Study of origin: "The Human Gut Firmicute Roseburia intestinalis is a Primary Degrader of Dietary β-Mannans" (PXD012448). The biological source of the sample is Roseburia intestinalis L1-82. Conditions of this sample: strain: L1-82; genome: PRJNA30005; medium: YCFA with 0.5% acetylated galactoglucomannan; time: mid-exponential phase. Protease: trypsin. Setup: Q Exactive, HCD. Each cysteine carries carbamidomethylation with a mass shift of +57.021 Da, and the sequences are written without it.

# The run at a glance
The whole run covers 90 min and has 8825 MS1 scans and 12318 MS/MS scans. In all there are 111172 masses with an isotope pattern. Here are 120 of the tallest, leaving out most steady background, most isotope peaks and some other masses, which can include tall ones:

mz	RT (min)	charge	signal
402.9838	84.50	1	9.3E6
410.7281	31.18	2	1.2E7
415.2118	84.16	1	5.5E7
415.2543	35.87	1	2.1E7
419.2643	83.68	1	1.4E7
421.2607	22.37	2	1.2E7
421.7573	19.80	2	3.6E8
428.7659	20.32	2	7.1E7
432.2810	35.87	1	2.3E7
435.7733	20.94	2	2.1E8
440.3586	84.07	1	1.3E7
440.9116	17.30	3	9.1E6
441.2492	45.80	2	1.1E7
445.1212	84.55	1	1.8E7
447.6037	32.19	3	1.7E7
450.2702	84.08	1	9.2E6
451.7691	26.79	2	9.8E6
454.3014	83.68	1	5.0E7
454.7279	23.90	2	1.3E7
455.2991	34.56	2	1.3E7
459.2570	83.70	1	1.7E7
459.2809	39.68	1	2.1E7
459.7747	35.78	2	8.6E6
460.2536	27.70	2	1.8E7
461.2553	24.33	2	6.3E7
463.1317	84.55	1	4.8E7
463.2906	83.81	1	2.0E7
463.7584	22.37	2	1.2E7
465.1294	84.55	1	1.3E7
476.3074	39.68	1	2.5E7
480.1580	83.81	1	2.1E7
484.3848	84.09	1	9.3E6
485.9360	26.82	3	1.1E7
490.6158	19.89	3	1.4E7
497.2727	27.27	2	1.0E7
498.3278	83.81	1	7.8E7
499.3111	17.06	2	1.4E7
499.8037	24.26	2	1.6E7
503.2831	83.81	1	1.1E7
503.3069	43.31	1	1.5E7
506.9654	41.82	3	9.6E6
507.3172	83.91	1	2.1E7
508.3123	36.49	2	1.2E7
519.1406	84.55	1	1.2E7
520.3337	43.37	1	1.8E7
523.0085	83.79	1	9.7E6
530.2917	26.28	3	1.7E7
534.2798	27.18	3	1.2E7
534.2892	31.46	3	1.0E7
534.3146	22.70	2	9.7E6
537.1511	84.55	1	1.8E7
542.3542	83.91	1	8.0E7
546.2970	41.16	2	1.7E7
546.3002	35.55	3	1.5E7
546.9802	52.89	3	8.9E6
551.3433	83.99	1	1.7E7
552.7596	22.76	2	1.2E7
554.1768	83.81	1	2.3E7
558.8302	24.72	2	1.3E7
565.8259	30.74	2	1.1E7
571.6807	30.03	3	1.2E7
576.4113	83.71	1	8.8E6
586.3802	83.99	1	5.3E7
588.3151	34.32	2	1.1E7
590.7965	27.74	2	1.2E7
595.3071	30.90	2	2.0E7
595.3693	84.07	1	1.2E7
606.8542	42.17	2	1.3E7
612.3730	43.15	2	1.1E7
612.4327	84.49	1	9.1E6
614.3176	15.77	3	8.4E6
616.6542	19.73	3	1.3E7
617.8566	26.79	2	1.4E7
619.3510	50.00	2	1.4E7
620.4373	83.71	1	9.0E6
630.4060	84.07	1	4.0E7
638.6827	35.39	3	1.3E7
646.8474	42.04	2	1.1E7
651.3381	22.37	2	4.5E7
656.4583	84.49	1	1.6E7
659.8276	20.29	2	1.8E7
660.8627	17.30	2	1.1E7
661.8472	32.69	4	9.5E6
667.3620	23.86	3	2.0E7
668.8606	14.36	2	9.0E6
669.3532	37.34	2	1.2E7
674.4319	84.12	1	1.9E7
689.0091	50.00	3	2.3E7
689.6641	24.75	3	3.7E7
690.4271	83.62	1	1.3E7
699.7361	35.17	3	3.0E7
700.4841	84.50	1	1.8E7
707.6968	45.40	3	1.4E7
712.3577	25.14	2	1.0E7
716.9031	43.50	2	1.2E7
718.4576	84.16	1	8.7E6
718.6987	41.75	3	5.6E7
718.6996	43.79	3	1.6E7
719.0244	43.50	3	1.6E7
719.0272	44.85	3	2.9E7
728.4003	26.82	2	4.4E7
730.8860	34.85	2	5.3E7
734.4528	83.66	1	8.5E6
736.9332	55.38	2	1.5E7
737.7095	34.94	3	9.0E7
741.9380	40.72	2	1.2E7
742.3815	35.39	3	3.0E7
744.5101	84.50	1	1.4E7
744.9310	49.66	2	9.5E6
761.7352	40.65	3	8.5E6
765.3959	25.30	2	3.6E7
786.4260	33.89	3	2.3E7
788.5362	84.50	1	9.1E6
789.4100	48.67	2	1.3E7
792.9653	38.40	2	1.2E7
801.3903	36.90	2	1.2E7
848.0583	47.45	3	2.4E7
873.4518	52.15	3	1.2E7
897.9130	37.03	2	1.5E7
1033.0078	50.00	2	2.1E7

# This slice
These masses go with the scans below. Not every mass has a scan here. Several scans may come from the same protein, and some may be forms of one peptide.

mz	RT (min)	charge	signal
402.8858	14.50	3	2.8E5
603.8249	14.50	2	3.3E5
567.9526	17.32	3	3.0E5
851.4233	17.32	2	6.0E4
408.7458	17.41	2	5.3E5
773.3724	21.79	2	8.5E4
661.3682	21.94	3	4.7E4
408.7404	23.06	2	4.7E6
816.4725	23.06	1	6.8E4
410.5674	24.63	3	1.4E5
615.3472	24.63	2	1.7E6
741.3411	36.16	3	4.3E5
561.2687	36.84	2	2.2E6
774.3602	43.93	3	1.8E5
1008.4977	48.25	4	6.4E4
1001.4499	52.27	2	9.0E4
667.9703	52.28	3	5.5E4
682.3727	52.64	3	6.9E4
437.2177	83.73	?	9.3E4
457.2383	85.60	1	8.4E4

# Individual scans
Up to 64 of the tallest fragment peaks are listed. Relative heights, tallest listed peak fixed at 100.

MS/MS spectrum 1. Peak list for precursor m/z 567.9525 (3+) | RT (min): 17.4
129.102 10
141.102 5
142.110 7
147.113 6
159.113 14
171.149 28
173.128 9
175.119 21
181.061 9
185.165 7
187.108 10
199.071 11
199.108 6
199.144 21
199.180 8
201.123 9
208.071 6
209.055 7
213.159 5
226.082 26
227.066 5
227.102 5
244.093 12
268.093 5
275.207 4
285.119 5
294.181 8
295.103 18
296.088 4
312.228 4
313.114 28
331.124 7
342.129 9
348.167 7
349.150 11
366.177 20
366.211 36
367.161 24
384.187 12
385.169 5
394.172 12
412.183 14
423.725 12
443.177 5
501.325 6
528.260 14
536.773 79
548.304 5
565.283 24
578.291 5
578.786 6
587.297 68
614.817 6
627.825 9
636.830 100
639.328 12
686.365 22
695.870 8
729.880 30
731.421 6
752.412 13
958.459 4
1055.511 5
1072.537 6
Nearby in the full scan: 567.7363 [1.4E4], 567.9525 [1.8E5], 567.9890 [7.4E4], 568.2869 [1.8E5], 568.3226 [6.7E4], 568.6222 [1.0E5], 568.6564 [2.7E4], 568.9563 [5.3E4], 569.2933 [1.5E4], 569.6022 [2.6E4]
Fragment assignments:
636.830: y11++
536.773: y9++
587.297: y10++
366.211: y6++
729.880: y13++
313.114: b3-H2O+
171.149: VV-CO internal
226.082: b2-H2O+
686.365: y12++
175.119: y1+
199.144: VV internal
159.113: SV-CO internal
412.183: b4-H2O+
528.260: y9-NH3++
244.093: b2+
423.725: y7++
187.108: SV internal
201.123: VT internal
627.825: y11-H2O++
173.128: VT-CO internal
342.129: PED internal
331.124: b3+
731.421: y6+
578.786: y10-NH3++
1072.537: y9+
501.325: y4+
199.108: TP internal
1055.511: y9-NH3+
578.291: y10-H2O++
227.066: b2-NH3+
443.177: TPED internal
227.102: PE internal
958.459: y8-NH3+
Best hit: ENSVVTPEDTEIGRR 99%
Source protein: Beta-1,4-mannooligosaccharide phosphorylase (RIL182_01100, C7G6G1)

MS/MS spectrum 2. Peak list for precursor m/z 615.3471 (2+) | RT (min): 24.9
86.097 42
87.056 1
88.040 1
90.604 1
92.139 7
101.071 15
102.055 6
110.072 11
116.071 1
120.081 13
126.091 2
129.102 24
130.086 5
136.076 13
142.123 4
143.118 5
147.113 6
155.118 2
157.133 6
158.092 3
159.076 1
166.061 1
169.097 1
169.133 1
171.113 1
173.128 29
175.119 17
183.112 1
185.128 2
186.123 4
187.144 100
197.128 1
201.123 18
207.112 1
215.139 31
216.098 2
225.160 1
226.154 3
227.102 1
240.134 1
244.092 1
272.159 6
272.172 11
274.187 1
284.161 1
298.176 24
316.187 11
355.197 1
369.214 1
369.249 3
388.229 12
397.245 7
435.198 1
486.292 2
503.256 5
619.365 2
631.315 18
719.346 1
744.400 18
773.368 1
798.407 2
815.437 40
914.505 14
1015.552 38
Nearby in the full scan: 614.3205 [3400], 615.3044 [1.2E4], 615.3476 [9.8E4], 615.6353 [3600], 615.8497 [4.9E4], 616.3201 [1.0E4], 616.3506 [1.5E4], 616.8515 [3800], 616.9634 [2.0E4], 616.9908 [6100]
Fragment assignments:
187.144: a2+
86.097: Imm-L/I
815.437: y7+
1015.552: y9+
215.139: b2+
173.128: TV-CO internal
298.176: b3-H2O+
744.400: y6+
201.123: TV internal
631.315: y5+
175.119: y1+
101.071: Imm-Q
914.505: y8+
388.229: y3+
316.187: b3+
397.245: b4-H2O+
157.133: AI-CO internal
272.159: TVA internal
143.118: VA-CO internal
503.256: y4+
158.092: y1-NH3+
486.292: b5+
798.407: y7-NH3+
185.128: AI internal
216.098: QD-CO internal
274.187: y2+
87.056: Imm-N
244.092: QD internal
197.128: b2-H2O+
171.113: VA internal
183.112: TV-H2O internal
88.040: Imm-D
Best hit: TITVAIQDNVR 99%
Source protein: Small ribosomal subunit protein uS17 (rpsQ, C7GCZ6)

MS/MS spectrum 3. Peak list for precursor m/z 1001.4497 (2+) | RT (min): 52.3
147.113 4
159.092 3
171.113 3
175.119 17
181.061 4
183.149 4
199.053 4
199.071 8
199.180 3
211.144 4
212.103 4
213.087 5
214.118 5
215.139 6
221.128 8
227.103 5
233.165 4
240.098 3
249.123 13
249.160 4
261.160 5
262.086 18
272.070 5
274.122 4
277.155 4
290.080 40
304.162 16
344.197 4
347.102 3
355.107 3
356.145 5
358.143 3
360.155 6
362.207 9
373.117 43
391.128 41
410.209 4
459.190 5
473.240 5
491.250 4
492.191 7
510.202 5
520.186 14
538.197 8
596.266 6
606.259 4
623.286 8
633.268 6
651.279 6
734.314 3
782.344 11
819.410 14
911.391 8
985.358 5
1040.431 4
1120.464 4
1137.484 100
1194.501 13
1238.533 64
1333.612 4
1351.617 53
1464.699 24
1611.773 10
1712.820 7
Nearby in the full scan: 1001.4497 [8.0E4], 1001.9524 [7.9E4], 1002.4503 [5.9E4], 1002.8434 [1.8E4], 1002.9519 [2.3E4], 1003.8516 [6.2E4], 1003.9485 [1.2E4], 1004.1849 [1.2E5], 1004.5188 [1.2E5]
Fragment assignments:
1137.484: y8+
1238.533: y9+
1351.617: y10+
373.117: b3-H2O+
391.128: b3+
290.080: b2+
1464.699: y11+
262.086: a2+
175.119: y1+
304.162: y2+
520.186: b4-H2O+
249.123: TF internal
782.344: y5+
1611.773: y12+
362.207: TFL internal
623.286: a5+
538.197: b4+
911.391: y6+
221.128: TF-CO internal
1712.820: y13+
215.139: LT internal
633.268: b5-H2O+
651.279: b5+
596.266: y4+
261.160: FL internal
356.145: PEE internal
510.202: a4+
272.070: b2-H2O+
227.103: PE internal
233.165: FL-CO internal
1333.612: y10-H2O+
344.197: TFL-H2O internal
1040.431: y7+
491.250: ETFL internal
1120.464: y8-NH3+
159.092: Imm-W
Best hit: CETFLLTPEEWYEER 99%
Source protein: Beta-1,4-mannooligosaccharide phosphorylase (RIL182_01100, C7G6G1)

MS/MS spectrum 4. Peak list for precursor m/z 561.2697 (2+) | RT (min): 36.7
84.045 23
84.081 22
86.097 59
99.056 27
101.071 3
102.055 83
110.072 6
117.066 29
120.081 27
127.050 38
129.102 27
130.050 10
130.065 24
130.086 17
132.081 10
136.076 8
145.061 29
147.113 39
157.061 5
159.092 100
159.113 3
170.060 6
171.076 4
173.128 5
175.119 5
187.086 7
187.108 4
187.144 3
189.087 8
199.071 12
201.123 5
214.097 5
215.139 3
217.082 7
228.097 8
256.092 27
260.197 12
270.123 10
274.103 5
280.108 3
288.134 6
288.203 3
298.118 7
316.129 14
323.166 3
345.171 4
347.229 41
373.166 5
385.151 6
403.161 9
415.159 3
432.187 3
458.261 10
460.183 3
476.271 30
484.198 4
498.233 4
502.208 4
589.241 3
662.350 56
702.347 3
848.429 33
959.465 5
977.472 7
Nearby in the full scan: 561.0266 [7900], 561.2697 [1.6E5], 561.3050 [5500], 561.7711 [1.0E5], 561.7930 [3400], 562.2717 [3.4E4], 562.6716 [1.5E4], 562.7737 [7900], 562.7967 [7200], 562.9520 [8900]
Fragment assignments:
159.092: Imm-W
102.055: Imm-E
86.097: Imm-L/I
662.350: y5+
347.229: y3+
147.113: y1+
127.050: b2-H2O+
848.429: y6+
476.271: y4+
117.066: a2+
145.061: b2+
256.092: b3-H2O+
129.102: y1-H2O+
84.045: Imm-E-H2O
84.081: Imm-K-NH3
130.086: y1-NH3+
316.129: EW internal
260.197: y2+
199.071: SE-H2O internal
458.261: y4-H2O+
403.161: SEW internal
189.087: SE-CO internal
217.082: SE internal
298.118: EW-H2O internal
977.472: y7+
288.134: EW-CO internal
385.151: SEW-H2O internal
959.465: y7-H2O+
274.103: b3+
173.128: SL-CO internal
373.166: WW internal
201.123: SL internal
345.171: WW-CO internal
502.208: EWW internal
484.198: EWW-H2O internal
432.187: a4+
323.166: y5-NH3++
589.241: SEWW internal
460.183: b4+
Best hit: GSEWWESLK 99%
Source protein: Beta-1,4-mannooligosaccharide phosphorylase (RIL182_01100, C7G6G1)

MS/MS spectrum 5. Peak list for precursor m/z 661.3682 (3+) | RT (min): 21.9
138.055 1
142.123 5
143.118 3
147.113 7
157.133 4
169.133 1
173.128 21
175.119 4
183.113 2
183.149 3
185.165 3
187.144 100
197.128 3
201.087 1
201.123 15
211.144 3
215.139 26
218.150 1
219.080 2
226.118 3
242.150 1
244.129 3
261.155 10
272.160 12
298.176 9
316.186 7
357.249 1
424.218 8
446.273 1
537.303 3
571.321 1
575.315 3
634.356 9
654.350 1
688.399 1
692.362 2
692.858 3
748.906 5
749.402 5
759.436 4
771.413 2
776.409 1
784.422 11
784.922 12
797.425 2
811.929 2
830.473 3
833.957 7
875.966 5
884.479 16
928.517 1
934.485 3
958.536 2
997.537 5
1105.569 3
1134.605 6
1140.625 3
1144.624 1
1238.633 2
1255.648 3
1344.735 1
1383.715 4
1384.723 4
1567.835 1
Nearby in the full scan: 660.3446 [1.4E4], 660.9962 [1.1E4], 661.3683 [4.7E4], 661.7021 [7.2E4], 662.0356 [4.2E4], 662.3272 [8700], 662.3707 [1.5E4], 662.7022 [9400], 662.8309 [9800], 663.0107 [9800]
Against scan 2, the neutral mass is about 752.40 Da heavier. Shared peaks include scan 2's b2+ and b3+. Shifted by that mass: that scan's y3+ to 1140.625 (y9+ here), y4+ to 1255.648 (y10+ here), y5+ to 1383.715 (y11+ here), y7+ to 1567.835 (y13+ here).
Fragment assignments:
187.144: a2+
215.139: b2+
173.128: TV-CO internal
884.479: y15++
201.123: TV internal
784.922: y13++ isotope
272.160: TVA internal
784.422: y13++
261.155: y2+
634.356: y5+
298.176: b3-H2O+
424.218: y3+
316.186: b3+
833.957: y14++
147.113: y1+
749.402: y12++ isotope
748.906: y12++
875.966: y15-NH3++
1384.723: y11+ isotope
1383.715: y11+
183.149: PL-CO internal
537.303: y4+
1140.625: y9+
1255.648: y10+
211.144: PL internal
692.858: y11++ isotope
197.128: b2-H2O+
244.129: y2-NH3+
692.362: y11++
1238.633: y10-NH3+
183.113: TV-H2O internal
771.413: y6+
1567.835: y13+
242.150: IQ internal
Best hit: TITVAIQDNVRHPLYNK 99%
Source protein: Small ribosomal subunit protein uS17 (rpsQ, C7GCZ6)

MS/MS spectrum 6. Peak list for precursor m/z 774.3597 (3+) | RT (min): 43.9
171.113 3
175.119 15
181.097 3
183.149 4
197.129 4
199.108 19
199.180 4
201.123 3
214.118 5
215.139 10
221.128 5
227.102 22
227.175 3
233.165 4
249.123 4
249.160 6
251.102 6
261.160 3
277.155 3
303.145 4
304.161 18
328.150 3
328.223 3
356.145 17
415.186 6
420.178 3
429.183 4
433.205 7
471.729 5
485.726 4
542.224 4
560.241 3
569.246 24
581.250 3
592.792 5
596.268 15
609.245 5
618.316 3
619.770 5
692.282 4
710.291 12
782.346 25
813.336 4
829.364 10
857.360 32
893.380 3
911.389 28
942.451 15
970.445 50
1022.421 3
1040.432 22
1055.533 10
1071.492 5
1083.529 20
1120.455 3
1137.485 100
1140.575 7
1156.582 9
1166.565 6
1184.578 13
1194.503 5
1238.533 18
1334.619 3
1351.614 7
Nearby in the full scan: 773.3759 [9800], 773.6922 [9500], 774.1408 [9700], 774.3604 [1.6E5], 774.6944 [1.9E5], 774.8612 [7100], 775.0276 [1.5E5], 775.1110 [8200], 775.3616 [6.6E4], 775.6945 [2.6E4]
Relative to scan 3, the neutral mass is about 319.17 Da heavier. The peaks in common include that scan's y2+, y4+, y5+, y6+, y7+, y8+, y9+ and y10+. Moved by the same mass: that scan's b2+ to 609.245 (b4+ here), b3+ to 710.291 (b5+ here), b4+ to 857.360 (b6+ here), b5+ to 970.445 (b7+ here).
Fragment assignments:
1137.485: y8+
970.445: b7+
857.360: b6+
911.389: y6+
782.346: y5+
569.246: y8++
1040.432: y7+
227.102: PE internal
1083.529: b8+
199.108: TP internal
304.161: y2+
1238.533: y9+
356.145: PEE internal
942.451: a7+
175.119: y1+
596.268: y4+
1184.578: b9+
710.291: b5+
1055.533: a8+
215.139: LT internal
829.364: a6+
1156.582: a9+
433.205: y3+
1351.614: y10+
1166.565: b9-H2O+
592.792: b9++
221.128: TF-CO internal
609.245: b4+
619.770: y9++
303.145: b2-NH3+
692.282: b5-H2O+
233.165: FL-CO internal
542.224: PEEW internal
199.180: LL-CO internal
485.726: b7++
249.123: TF internal
197.129: LT-H2O internal
429.183: b6++
171.113: TP-CO internal
560.241: y8-H2O++
420.178: b6-H2O++
1120.455: y8-NH3+
1022.421: y7-H2O+
328.223: LLT internal
261.160: FL internal
581.250: a4+
328.150: TPE internal
893.380: y6-H2O+
181.097: TP-H2O internal
227.175: LL internal
Best hit: YRCETFLLTPEEWYEER 99%
Source protein: Beta-1,4-mannooligosaccharide phosphorylase (RIL182_01100, C7G6G1)

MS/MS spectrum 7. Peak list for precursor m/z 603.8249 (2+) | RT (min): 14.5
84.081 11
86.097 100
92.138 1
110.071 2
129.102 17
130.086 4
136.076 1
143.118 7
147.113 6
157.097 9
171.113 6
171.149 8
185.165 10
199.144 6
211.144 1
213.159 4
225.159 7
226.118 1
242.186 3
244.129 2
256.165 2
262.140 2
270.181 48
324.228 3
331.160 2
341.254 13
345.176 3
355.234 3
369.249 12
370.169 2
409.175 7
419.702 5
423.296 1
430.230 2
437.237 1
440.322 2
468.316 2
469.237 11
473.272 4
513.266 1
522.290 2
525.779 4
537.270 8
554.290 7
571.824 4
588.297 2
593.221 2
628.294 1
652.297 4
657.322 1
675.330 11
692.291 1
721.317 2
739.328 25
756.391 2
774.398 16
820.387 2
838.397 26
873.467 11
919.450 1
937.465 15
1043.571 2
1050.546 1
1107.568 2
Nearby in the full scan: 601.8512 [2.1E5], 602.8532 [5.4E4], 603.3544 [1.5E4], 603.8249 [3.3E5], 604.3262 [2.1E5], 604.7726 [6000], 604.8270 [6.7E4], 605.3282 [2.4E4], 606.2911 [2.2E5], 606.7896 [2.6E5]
Fragment assignments:
86.097: Imm-L/I
270.181: b3+
838.397: y7+
739.328: y6+
129.102: a2+
774.398: y7-CH4SO+
937.465: y8+
341.254: a4+
369.249: b4+
873.467: y8-CH4SO+
675.330: y6-CH4SO+
469.237: y8++
84.081: Imm-K-NH3
185.165: IV-CO internal
157.097: b2+
171.149: VV-CO internal
537.270: y4+
409.175: y3+
143.118: GI-CO internal
554.290: y10++
171.113: GI internal
147.113: y1+
199.144: VV internal
419.702: y7++
652.297: y5+
525.779: y9++
213.159: IV internal
130.086: y1-NH3+
473.272: y4-CH4SO+
571.824: precursor-CH4SO++
242.186: a3+
345.176: y3-CH4SO+
370.169: y6++
721.317: y6-H2O+
262.140: y2+
588.297: y5-CH4SO+
244.129: y2-H2O+
440.322: a5+
331.160: SDK internal
820.387: y7-H2O+
1043.571: y10-CH4SO+
468.316: b5+
1107.568: y10+
430.230: VSDK internal
522.290: y10-CH4SO++
437.237: y8-CH4SO++
919.450: y8-H2O+
1050.546: y9+
Best hit: VGIVVSDKM(+15.99)DK 99%
Source protein: Small ribosomal subunit protein uS17 (rpsQ, C7GCZ6)

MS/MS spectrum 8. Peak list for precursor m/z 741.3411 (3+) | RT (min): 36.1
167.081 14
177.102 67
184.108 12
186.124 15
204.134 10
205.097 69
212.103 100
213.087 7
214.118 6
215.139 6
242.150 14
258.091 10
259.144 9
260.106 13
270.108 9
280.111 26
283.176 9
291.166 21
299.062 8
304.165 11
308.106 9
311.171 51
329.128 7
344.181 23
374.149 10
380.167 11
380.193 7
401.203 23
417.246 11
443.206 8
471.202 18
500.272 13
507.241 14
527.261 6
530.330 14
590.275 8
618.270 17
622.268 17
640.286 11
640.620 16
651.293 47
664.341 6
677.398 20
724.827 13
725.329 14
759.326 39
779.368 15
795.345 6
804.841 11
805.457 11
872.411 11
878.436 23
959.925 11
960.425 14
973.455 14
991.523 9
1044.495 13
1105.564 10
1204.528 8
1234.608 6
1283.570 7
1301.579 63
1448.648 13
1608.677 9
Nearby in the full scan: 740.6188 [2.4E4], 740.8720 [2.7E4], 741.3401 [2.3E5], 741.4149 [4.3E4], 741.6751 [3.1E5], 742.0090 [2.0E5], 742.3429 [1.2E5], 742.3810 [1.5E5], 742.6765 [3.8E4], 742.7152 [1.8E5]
Fragment assignments:
212.103: PN internal
205.097: b2+
177.102: a2+
1301.579: y12+
311.171: VPN internal
651.293: y12++
759.326: y7+
280.111: CF-CO internal
291.166: y3+
471.202: PNVC internal
622.268: y6+
618.270: PNVCF internal
640.620: y17+++ isotope
186.124: y2-H2O+
507.241: y5+
960.425: y17++ isotope
725.329: y13++ isotope
973.455: y9+
724.827: y13++
1044.495: y10+
1448.648: y13+
260.106: VC internal
184.108: PN-CO internal
640.286: y17+++
380.167: y7++
804.841: y14++
304.165: b3+
872.411: y8+
959.925: y17++
204.134: y2+
258.091: PC internal
374.149: NVC internal
1608.677: y14+
308.106: CF internal
1204.528: y11+
1283.570: y12-H2O+
329.128: PCA internal
214.118: NV internal
215.139: TI internal
Best hit: GFVPNVCFPCATIHDSESGK 99%
Source protein: Beta-1,4-mannooligosaccharide phosphorylase (RIL182_01100, C7G6G1)

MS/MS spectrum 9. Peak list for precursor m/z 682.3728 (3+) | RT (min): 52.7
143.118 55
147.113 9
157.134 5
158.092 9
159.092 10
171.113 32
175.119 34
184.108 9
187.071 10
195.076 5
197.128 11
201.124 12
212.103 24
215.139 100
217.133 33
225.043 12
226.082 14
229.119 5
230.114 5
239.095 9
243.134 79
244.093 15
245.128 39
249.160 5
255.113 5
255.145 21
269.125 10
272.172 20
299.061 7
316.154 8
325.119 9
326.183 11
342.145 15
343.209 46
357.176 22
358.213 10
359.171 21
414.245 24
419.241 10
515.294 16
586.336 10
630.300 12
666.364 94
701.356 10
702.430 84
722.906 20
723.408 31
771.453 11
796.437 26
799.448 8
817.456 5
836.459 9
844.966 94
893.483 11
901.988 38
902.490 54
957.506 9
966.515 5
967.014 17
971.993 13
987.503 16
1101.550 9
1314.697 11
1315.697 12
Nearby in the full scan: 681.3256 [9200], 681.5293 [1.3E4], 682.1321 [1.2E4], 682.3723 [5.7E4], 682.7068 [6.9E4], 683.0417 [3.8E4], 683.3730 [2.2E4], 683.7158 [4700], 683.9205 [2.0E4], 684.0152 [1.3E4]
Fragment assignments:
215.139: a2+
666.364: y11++
844.966: y14++
702.430: y6+
243.134: b2+
143.118: AV-CO internal
902.490: y15++ isotope
343.209: y6-NH3++
245.128: PF internal
901.988: y15++
175.119: y1+
217.133: PF-CO internal
171.113: AV internal
723.408: y12++ isotope
796.437: y13++
212.103: NP internal
357.176: b3+
255.145: y2-NH3+
359.171: NPF internal
272.172: y2+
722.906: y12++
515.294: y4-NH3+
244.093: EN internal
226.082: EN-H2O internal
1315.697: y11-NH3+ isotope
630.300: PFNRN(+0.98) internal
1314.697: y11-NH3+
893.483: y15-NH3++
187.071: N(+0.98)A internal
358.213: PFL internal
419.241: y3+
184.108: NP-CO internal
158.092: y1-NH3+
957.506: y16-H2O++
836.459: y14-NH3++
966.515: y16++
817.456: y7+
Best hit: IENPFLPFNRN(+0.98)AVLFPR 98%
Source protein: Beta-1,4-mannooligosaccharide phosphorylase (RIL182_01100, C7G6G1)

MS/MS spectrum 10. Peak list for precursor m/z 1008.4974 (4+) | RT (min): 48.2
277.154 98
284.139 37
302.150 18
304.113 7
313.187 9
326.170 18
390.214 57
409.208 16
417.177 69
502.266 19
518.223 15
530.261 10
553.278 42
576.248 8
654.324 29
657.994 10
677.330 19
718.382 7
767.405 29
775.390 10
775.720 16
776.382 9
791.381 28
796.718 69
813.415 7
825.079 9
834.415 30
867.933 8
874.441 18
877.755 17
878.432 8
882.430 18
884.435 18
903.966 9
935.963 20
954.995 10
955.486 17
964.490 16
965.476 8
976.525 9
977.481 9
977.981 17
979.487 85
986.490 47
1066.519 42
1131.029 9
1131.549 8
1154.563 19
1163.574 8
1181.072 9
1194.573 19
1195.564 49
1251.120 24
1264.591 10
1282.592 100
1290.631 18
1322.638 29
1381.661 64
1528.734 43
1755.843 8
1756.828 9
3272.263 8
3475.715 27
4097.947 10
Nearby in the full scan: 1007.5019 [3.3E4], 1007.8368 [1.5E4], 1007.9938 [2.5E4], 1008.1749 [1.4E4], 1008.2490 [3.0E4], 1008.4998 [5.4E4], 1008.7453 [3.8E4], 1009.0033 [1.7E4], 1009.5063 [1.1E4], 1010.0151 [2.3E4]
Fragment assignments:
1282.592: y11+
979.487: y8+
417.177: PFGD internal
796.718: b22+++
1381.661: y12+
390.214: y3+
1195.564: y10+
986.490: b18++
1528.734: y13+
553.278: y4+
1066.519: y9+
834.415: b23+++
654.324: y5+
767.405: y6+
1251.120: b23++
935.963: b17++
1194.573: b22++
677.330: PFGDIF internal
882.430: y7+
302.150: PFG internal
326.170: PDL internal
977.981: b18-NH3++
1264.591: y11-H2O+
530.261: PFGDI internal
657.994: b18+++
977.481: b18-H2O++
1756.828: y15+
304.113: SES internal
Best hit: KINGNFM(+15.99)LLSRPSDSGHTPFGDIFVSESPDLTYWGK selected as M+2 90%
Source protein: Beta-1,4-mannooligosaccharide phosphorylase (RIL182_01100, C7G6G1)

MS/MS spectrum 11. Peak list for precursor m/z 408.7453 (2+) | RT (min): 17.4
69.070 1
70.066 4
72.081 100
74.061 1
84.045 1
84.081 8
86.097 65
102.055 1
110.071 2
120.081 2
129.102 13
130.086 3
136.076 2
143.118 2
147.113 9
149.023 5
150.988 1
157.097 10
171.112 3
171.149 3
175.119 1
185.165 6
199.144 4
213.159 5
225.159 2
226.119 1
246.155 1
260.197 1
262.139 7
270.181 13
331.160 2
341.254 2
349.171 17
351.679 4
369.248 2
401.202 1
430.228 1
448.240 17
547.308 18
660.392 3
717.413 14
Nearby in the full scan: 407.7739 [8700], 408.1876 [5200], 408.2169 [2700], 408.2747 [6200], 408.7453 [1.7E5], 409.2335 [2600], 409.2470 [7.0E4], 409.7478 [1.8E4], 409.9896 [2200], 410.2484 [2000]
Compared with scan 7, this peptide measures about 390.16 Da lighter. Shared peaks include scan 7's b2+, b3+, b4+, y1+ and y2+. Moved by the same mass: that scan's y6+ to 349.171 (y3+ here), y7+ to 448.240 (y4+ here), y8+ to 547.308 (y5+ here), y9+ to 660.392 (y6+ here), y10+ to 717.413 (y7+ here).
Fragment assignments:
72.081: Imm-V
86.097: Imm-L/I
547.308: y5+
349.171: y3+
448.240: y4+
717.413: y7+
129.102: a2+
270.181: b3+
157.097: b2+
147.113: y1+
84.081: Imm-K-NH3
262.139: y2+
185.165: IV-CO internal
213.159: IV internal
199.144: VV internal
130.086: y1-NH3+
660.392: y6+
171.112: GI internal
171.149: VV-CO internal
143.118: GI-CO internal
369.248: b4+
341.254: a4+
331.160: y3-H2O+
401.202: VVSD internal
430.228: y4-H2O+
Best hit: VGIVVSDK 99%
Source protein: Small ribosomal subunit protein uS17 (rpsQ, C7GCZ6)

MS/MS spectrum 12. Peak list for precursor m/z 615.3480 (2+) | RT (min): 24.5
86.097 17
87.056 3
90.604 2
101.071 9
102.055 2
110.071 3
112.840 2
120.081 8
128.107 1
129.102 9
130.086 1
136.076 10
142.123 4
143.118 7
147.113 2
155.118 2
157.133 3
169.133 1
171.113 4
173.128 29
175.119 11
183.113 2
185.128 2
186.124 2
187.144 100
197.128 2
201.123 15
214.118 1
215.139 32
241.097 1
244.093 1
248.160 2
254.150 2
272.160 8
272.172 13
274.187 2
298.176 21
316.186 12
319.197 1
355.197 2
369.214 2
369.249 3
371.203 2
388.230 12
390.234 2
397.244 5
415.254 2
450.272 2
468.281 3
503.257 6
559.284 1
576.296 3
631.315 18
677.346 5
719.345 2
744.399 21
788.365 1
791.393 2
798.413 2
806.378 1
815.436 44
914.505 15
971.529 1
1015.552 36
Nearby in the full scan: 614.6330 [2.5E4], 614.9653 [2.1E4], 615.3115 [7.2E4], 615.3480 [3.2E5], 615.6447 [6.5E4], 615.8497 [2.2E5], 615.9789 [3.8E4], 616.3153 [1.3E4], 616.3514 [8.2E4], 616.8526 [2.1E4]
Same precursor as scan 2 and at about the same time. The peaks in common include scan 2's y2+, y3+, y4+, y5+, y6+, y7+, y8+ and y9+.
Fragment assignments:
187.144: a2+
815.436: y7+
1015.552: y9+
215.139: b2+
173.128: TV-CO internal
744.399: y6+
298.176: b3-H2O+
631.315: y5+
86.097: Imm-L/I
914.505: y8+
201.123: TV internal
388.230: y3+
316.186: b3+
175.119: y1+
101.071: Imm-Q
272.160: TVA internal
143.118: VA-CO internal
503.257: y4+
397.244: b4-H2O+
171.113: VA internal
157.133: AI-CO internal
468.281: b5-H2O+
87.056: Imm-N
183.113: TV-H2O internal
254.150: TVA-H2O internal
197.128: b2-H2O+
185.128: AI internal
274.187: y2+
415.254: b4+
371.203: y3-NH3+
186.124: NV-CO internal
798.413: y7-NH3+
214.118: NV internal
244.093: QD internal
Best hit: TITVAIQDNVR 99%
Source protein: Small ribosomal subunit protein uS17 (rpsQ, C7GCZ6)

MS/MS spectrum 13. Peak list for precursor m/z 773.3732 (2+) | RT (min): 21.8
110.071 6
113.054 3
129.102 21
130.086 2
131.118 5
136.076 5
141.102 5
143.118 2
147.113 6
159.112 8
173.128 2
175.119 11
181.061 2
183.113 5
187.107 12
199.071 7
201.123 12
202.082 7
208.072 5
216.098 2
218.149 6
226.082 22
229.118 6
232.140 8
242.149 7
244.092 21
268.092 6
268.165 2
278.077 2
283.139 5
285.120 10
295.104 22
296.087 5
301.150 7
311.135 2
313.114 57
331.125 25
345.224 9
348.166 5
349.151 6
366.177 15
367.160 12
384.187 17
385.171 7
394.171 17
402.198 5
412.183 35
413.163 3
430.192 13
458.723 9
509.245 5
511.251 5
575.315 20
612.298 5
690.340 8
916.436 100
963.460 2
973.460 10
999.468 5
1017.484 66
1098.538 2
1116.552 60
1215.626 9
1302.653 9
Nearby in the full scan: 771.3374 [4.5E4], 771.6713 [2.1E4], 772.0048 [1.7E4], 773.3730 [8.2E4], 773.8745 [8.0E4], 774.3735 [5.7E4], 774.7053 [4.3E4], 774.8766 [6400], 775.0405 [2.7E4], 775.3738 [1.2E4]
Against scan 1, the neutral mass is about 156.10 Da lighter. The peaks in common include that scan's b2+, b3+ and y1+. Shifted by that mass, divided by the ion's charge: scan 1's y4+ to 345.224 (y3+ here), y6+ to 575.315 (y5+ here), y9+ to 916.436 (y8+ here), y9++ to 458.723 (y8++ here), y10++ to 509.245 (y9++ here).
Fragment assignments:
916.436: y8+
1017.484: y9+
1116.552: y10+
313.114: b3-H2O+
412.183: b4-H2O+
331.125: b3+
226.082: b2-H2O+
244.092: b2+
575.315: y5+
430.192: b4+
201.123: VT internal
187.107: SV internal
175.119: y1+
1215.626: y11+
458.723: y8++
345.224: y3+
1302.653: y12+
690.340: y6+
232.140: y2+
159.112: SV-CO internal
202.082: NS internal
301.150: NSV internal
511.251: b5-H2O+
612.298: b6-H2O+
283.139: NSV-H2O internal
183.113: VT-H2O internal
999.468: y9-H2O+
509.245: y9++
402.198: a4+
413.163: b4-NH3+
1098.538: y10-H2O+
216.098: a2+
173.128: VT-CO internal
Best hit: ENSVVTPEDTEIGR 99%
Source protein: Beta-1,4-mannooligosaccharide phosphorylase (RIL182_01100, C7G6G1)

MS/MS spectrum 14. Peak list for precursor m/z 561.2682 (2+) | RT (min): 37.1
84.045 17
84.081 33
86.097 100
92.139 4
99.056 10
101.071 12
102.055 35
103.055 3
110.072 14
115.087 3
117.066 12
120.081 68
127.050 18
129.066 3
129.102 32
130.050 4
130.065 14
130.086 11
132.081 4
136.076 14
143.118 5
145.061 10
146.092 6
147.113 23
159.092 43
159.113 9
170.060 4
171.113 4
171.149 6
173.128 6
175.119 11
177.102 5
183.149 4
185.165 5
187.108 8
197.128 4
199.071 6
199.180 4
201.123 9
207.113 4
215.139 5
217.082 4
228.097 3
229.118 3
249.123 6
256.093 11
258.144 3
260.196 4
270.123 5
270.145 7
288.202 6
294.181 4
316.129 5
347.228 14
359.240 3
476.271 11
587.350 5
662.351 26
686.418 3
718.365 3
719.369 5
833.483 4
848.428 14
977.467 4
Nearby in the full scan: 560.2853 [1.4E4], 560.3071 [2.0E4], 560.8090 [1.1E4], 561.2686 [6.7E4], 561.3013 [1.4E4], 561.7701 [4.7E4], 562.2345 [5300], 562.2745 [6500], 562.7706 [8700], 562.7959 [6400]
Same precursor as scan 4 and at about the same time. Recurring here: that scan's b2+, y1+, y2+, y3+, y4+, y5+, y6+ and y7+.
Fragment assignments:
86.097: Imm-L/I
159.092: Imm-W
102.055: Imm-E
84.081: Imm-K-NH3
129.102: y1-H2O+
662.351: y5+
147.113: y1+
127.050: b2-H2O+
84.045: Imm-E-H2O
347.228: y3+
848.428: y6+
117.066: a2+
476.271: y4+
130.086: y1-NH3+
256.093: b3-H2O+
145.061: b2+
201.123: SL internal
173.128: SL-CO internal
199.071: SE-H2O internal
316.129: EW internal
260.196: y2+
217.082: SE internal
977.467: y7+
Best hit: GSEWWESLK 99%
Source protein: Beta-1,4-mannooligosaccharide phosphorylase (RIL182_01100, C7G6G1)

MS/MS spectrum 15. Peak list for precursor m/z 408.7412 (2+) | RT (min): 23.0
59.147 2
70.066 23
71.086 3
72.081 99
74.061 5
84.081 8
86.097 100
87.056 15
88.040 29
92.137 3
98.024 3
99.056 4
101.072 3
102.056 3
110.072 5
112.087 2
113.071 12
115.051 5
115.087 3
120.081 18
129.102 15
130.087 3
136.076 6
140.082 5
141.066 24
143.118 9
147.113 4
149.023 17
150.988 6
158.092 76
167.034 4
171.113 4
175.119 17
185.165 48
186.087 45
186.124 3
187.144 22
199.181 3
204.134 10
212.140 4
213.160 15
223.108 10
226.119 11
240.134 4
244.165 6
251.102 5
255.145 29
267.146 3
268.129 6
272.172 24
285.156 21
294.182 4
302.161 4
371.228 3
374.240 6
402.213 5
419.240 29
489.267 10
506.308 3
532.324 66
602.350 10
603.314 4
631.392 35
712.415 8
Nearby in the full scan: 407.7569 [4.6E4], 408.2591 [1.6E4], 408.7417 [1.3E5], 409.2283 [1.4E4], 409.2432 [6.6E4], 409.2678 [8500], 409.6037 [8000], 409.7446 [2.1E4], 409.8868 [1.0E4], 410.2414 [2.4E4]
Compared with scan 9, the neutral mass is about 1228.63 Da lighter. Recurring here: scan 9's y1+, y2+ and y3+.
Fragment assignments:
86.097: Imm-L/I
72.081: Imm-V
158.092: a2+
532.324: y4+
185.165: VL-CO internal
186.087: b2+
631.392: y5+
255.145: y2-NH3+
419.240: y3+
272.172: y2+
70.066: Imm-P
285.156: b3+
120.081: Imm-F
175.119: y1+
213.160: VL internal
87.056: a1+
143.118: AV-CO internal
268.129: b3-NH3+
402.213: y3-NH3+
171.113: AV internal
267.146: b3-H2O+
112.087: Imm-R-NH3
Best hit: NAVLFPR 99%
Source protein: Beta-1,4-mannooligosaccharide phosphorylase (RIL182_01100, C7G6G1)

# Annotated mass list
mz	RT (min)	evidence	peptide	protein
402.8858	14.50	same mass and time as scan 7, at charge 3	VGIVVSDKM(+15.99)DK	rpsQ
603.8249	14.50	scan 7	VGIVVSDKM(+15.99)DK	rpsQ
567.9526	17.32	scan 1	ENSVVTPEDTEIGRR	Beta-1,4-mannooligosaccharide phosphorylase (C7G6G1)
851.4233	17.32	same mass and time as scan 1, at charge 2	ENSVVTPEDTEIGRR	Beta-1,4-mannooligosaccharide phosphorylase (C7G6G1)
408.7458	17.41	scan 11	VGIVVSDK	rpsQ
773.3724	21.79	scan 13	ENSVVTPEDTEIGR	Beta-1,4-mannooligosaccharide phosphorylase (C7G6G1)
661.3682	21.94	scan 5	TITVAIQDNVRHPLYNK	rpsQ
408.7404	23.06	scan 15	NAVLFPR	Beta-1,4-mannooligosaccharide phosphorylase (C7G6G1)
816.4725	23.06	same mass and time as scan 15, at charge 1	NAVLFPR	Beta-1,4-mannooligosaccharide phosphorylase (C7G6G1)
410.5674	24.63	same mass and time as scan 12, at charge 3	TITVAIQDNVR	rpsQ
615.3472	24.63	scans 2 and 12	TITVAIQDNVR	rpsQ
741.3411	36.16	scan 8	GFVPNVCFPCATIHDSESGK	Beta-1,4-mannooligosaccharide phosphorylase (C7G6G1)
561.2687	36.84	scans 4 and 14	GSEWWESLK	Beta-1,4-mannooligosaccharide phosphorylase (C7G6G1)
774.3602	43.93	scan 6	YRCETFLLTPEEWYEER	Beta-1,4-mannooligosaccharide phosphorylase (C7G6G1)
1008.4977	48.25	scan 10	KINGNFM(+15.99)LLSRPSDSGHTPFGDIFVSESPDLTYWGK selected as M+2	Beta-1,4-mannooligosaccharide phosphorylase (C7G6G1)
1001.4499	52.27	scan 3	CETFLLTPEEWYEER	Beta-1,4-mannooligosaccharide phosphorylase (C7G6G1)
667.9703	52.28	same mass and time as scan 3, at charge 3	CETFLLTPEEWYEER	Beta-1,4-mannooligosaccharide phosphorylase (C7G6G1)
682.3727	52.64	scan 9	IENPFLPFNRN(+0.98)AVLFPR	Beta-1,4-mannooligosaccharide phosphorylase (C7G6G1)
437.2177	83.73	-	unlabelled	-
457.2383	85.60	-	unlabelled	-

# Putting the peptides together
- Scans 1, 3, 4, 6, 8, 9, 10, 13, 14 and 15: 9 peptides of Beta-1,4-mannooligosaccharide phosphorylase (RIL182_01100, C7G6G1). These scans cover residues 147-199, 207-215, 262-298 and 326-340 of its 340 residues.
- Scans 2, 5, 7, 11 and 12: 4 peptides of Small ribosomal subunit protein uS17 (rpsQ, C7GCZ6). These scans cover residues 11-38 of its 85 residues.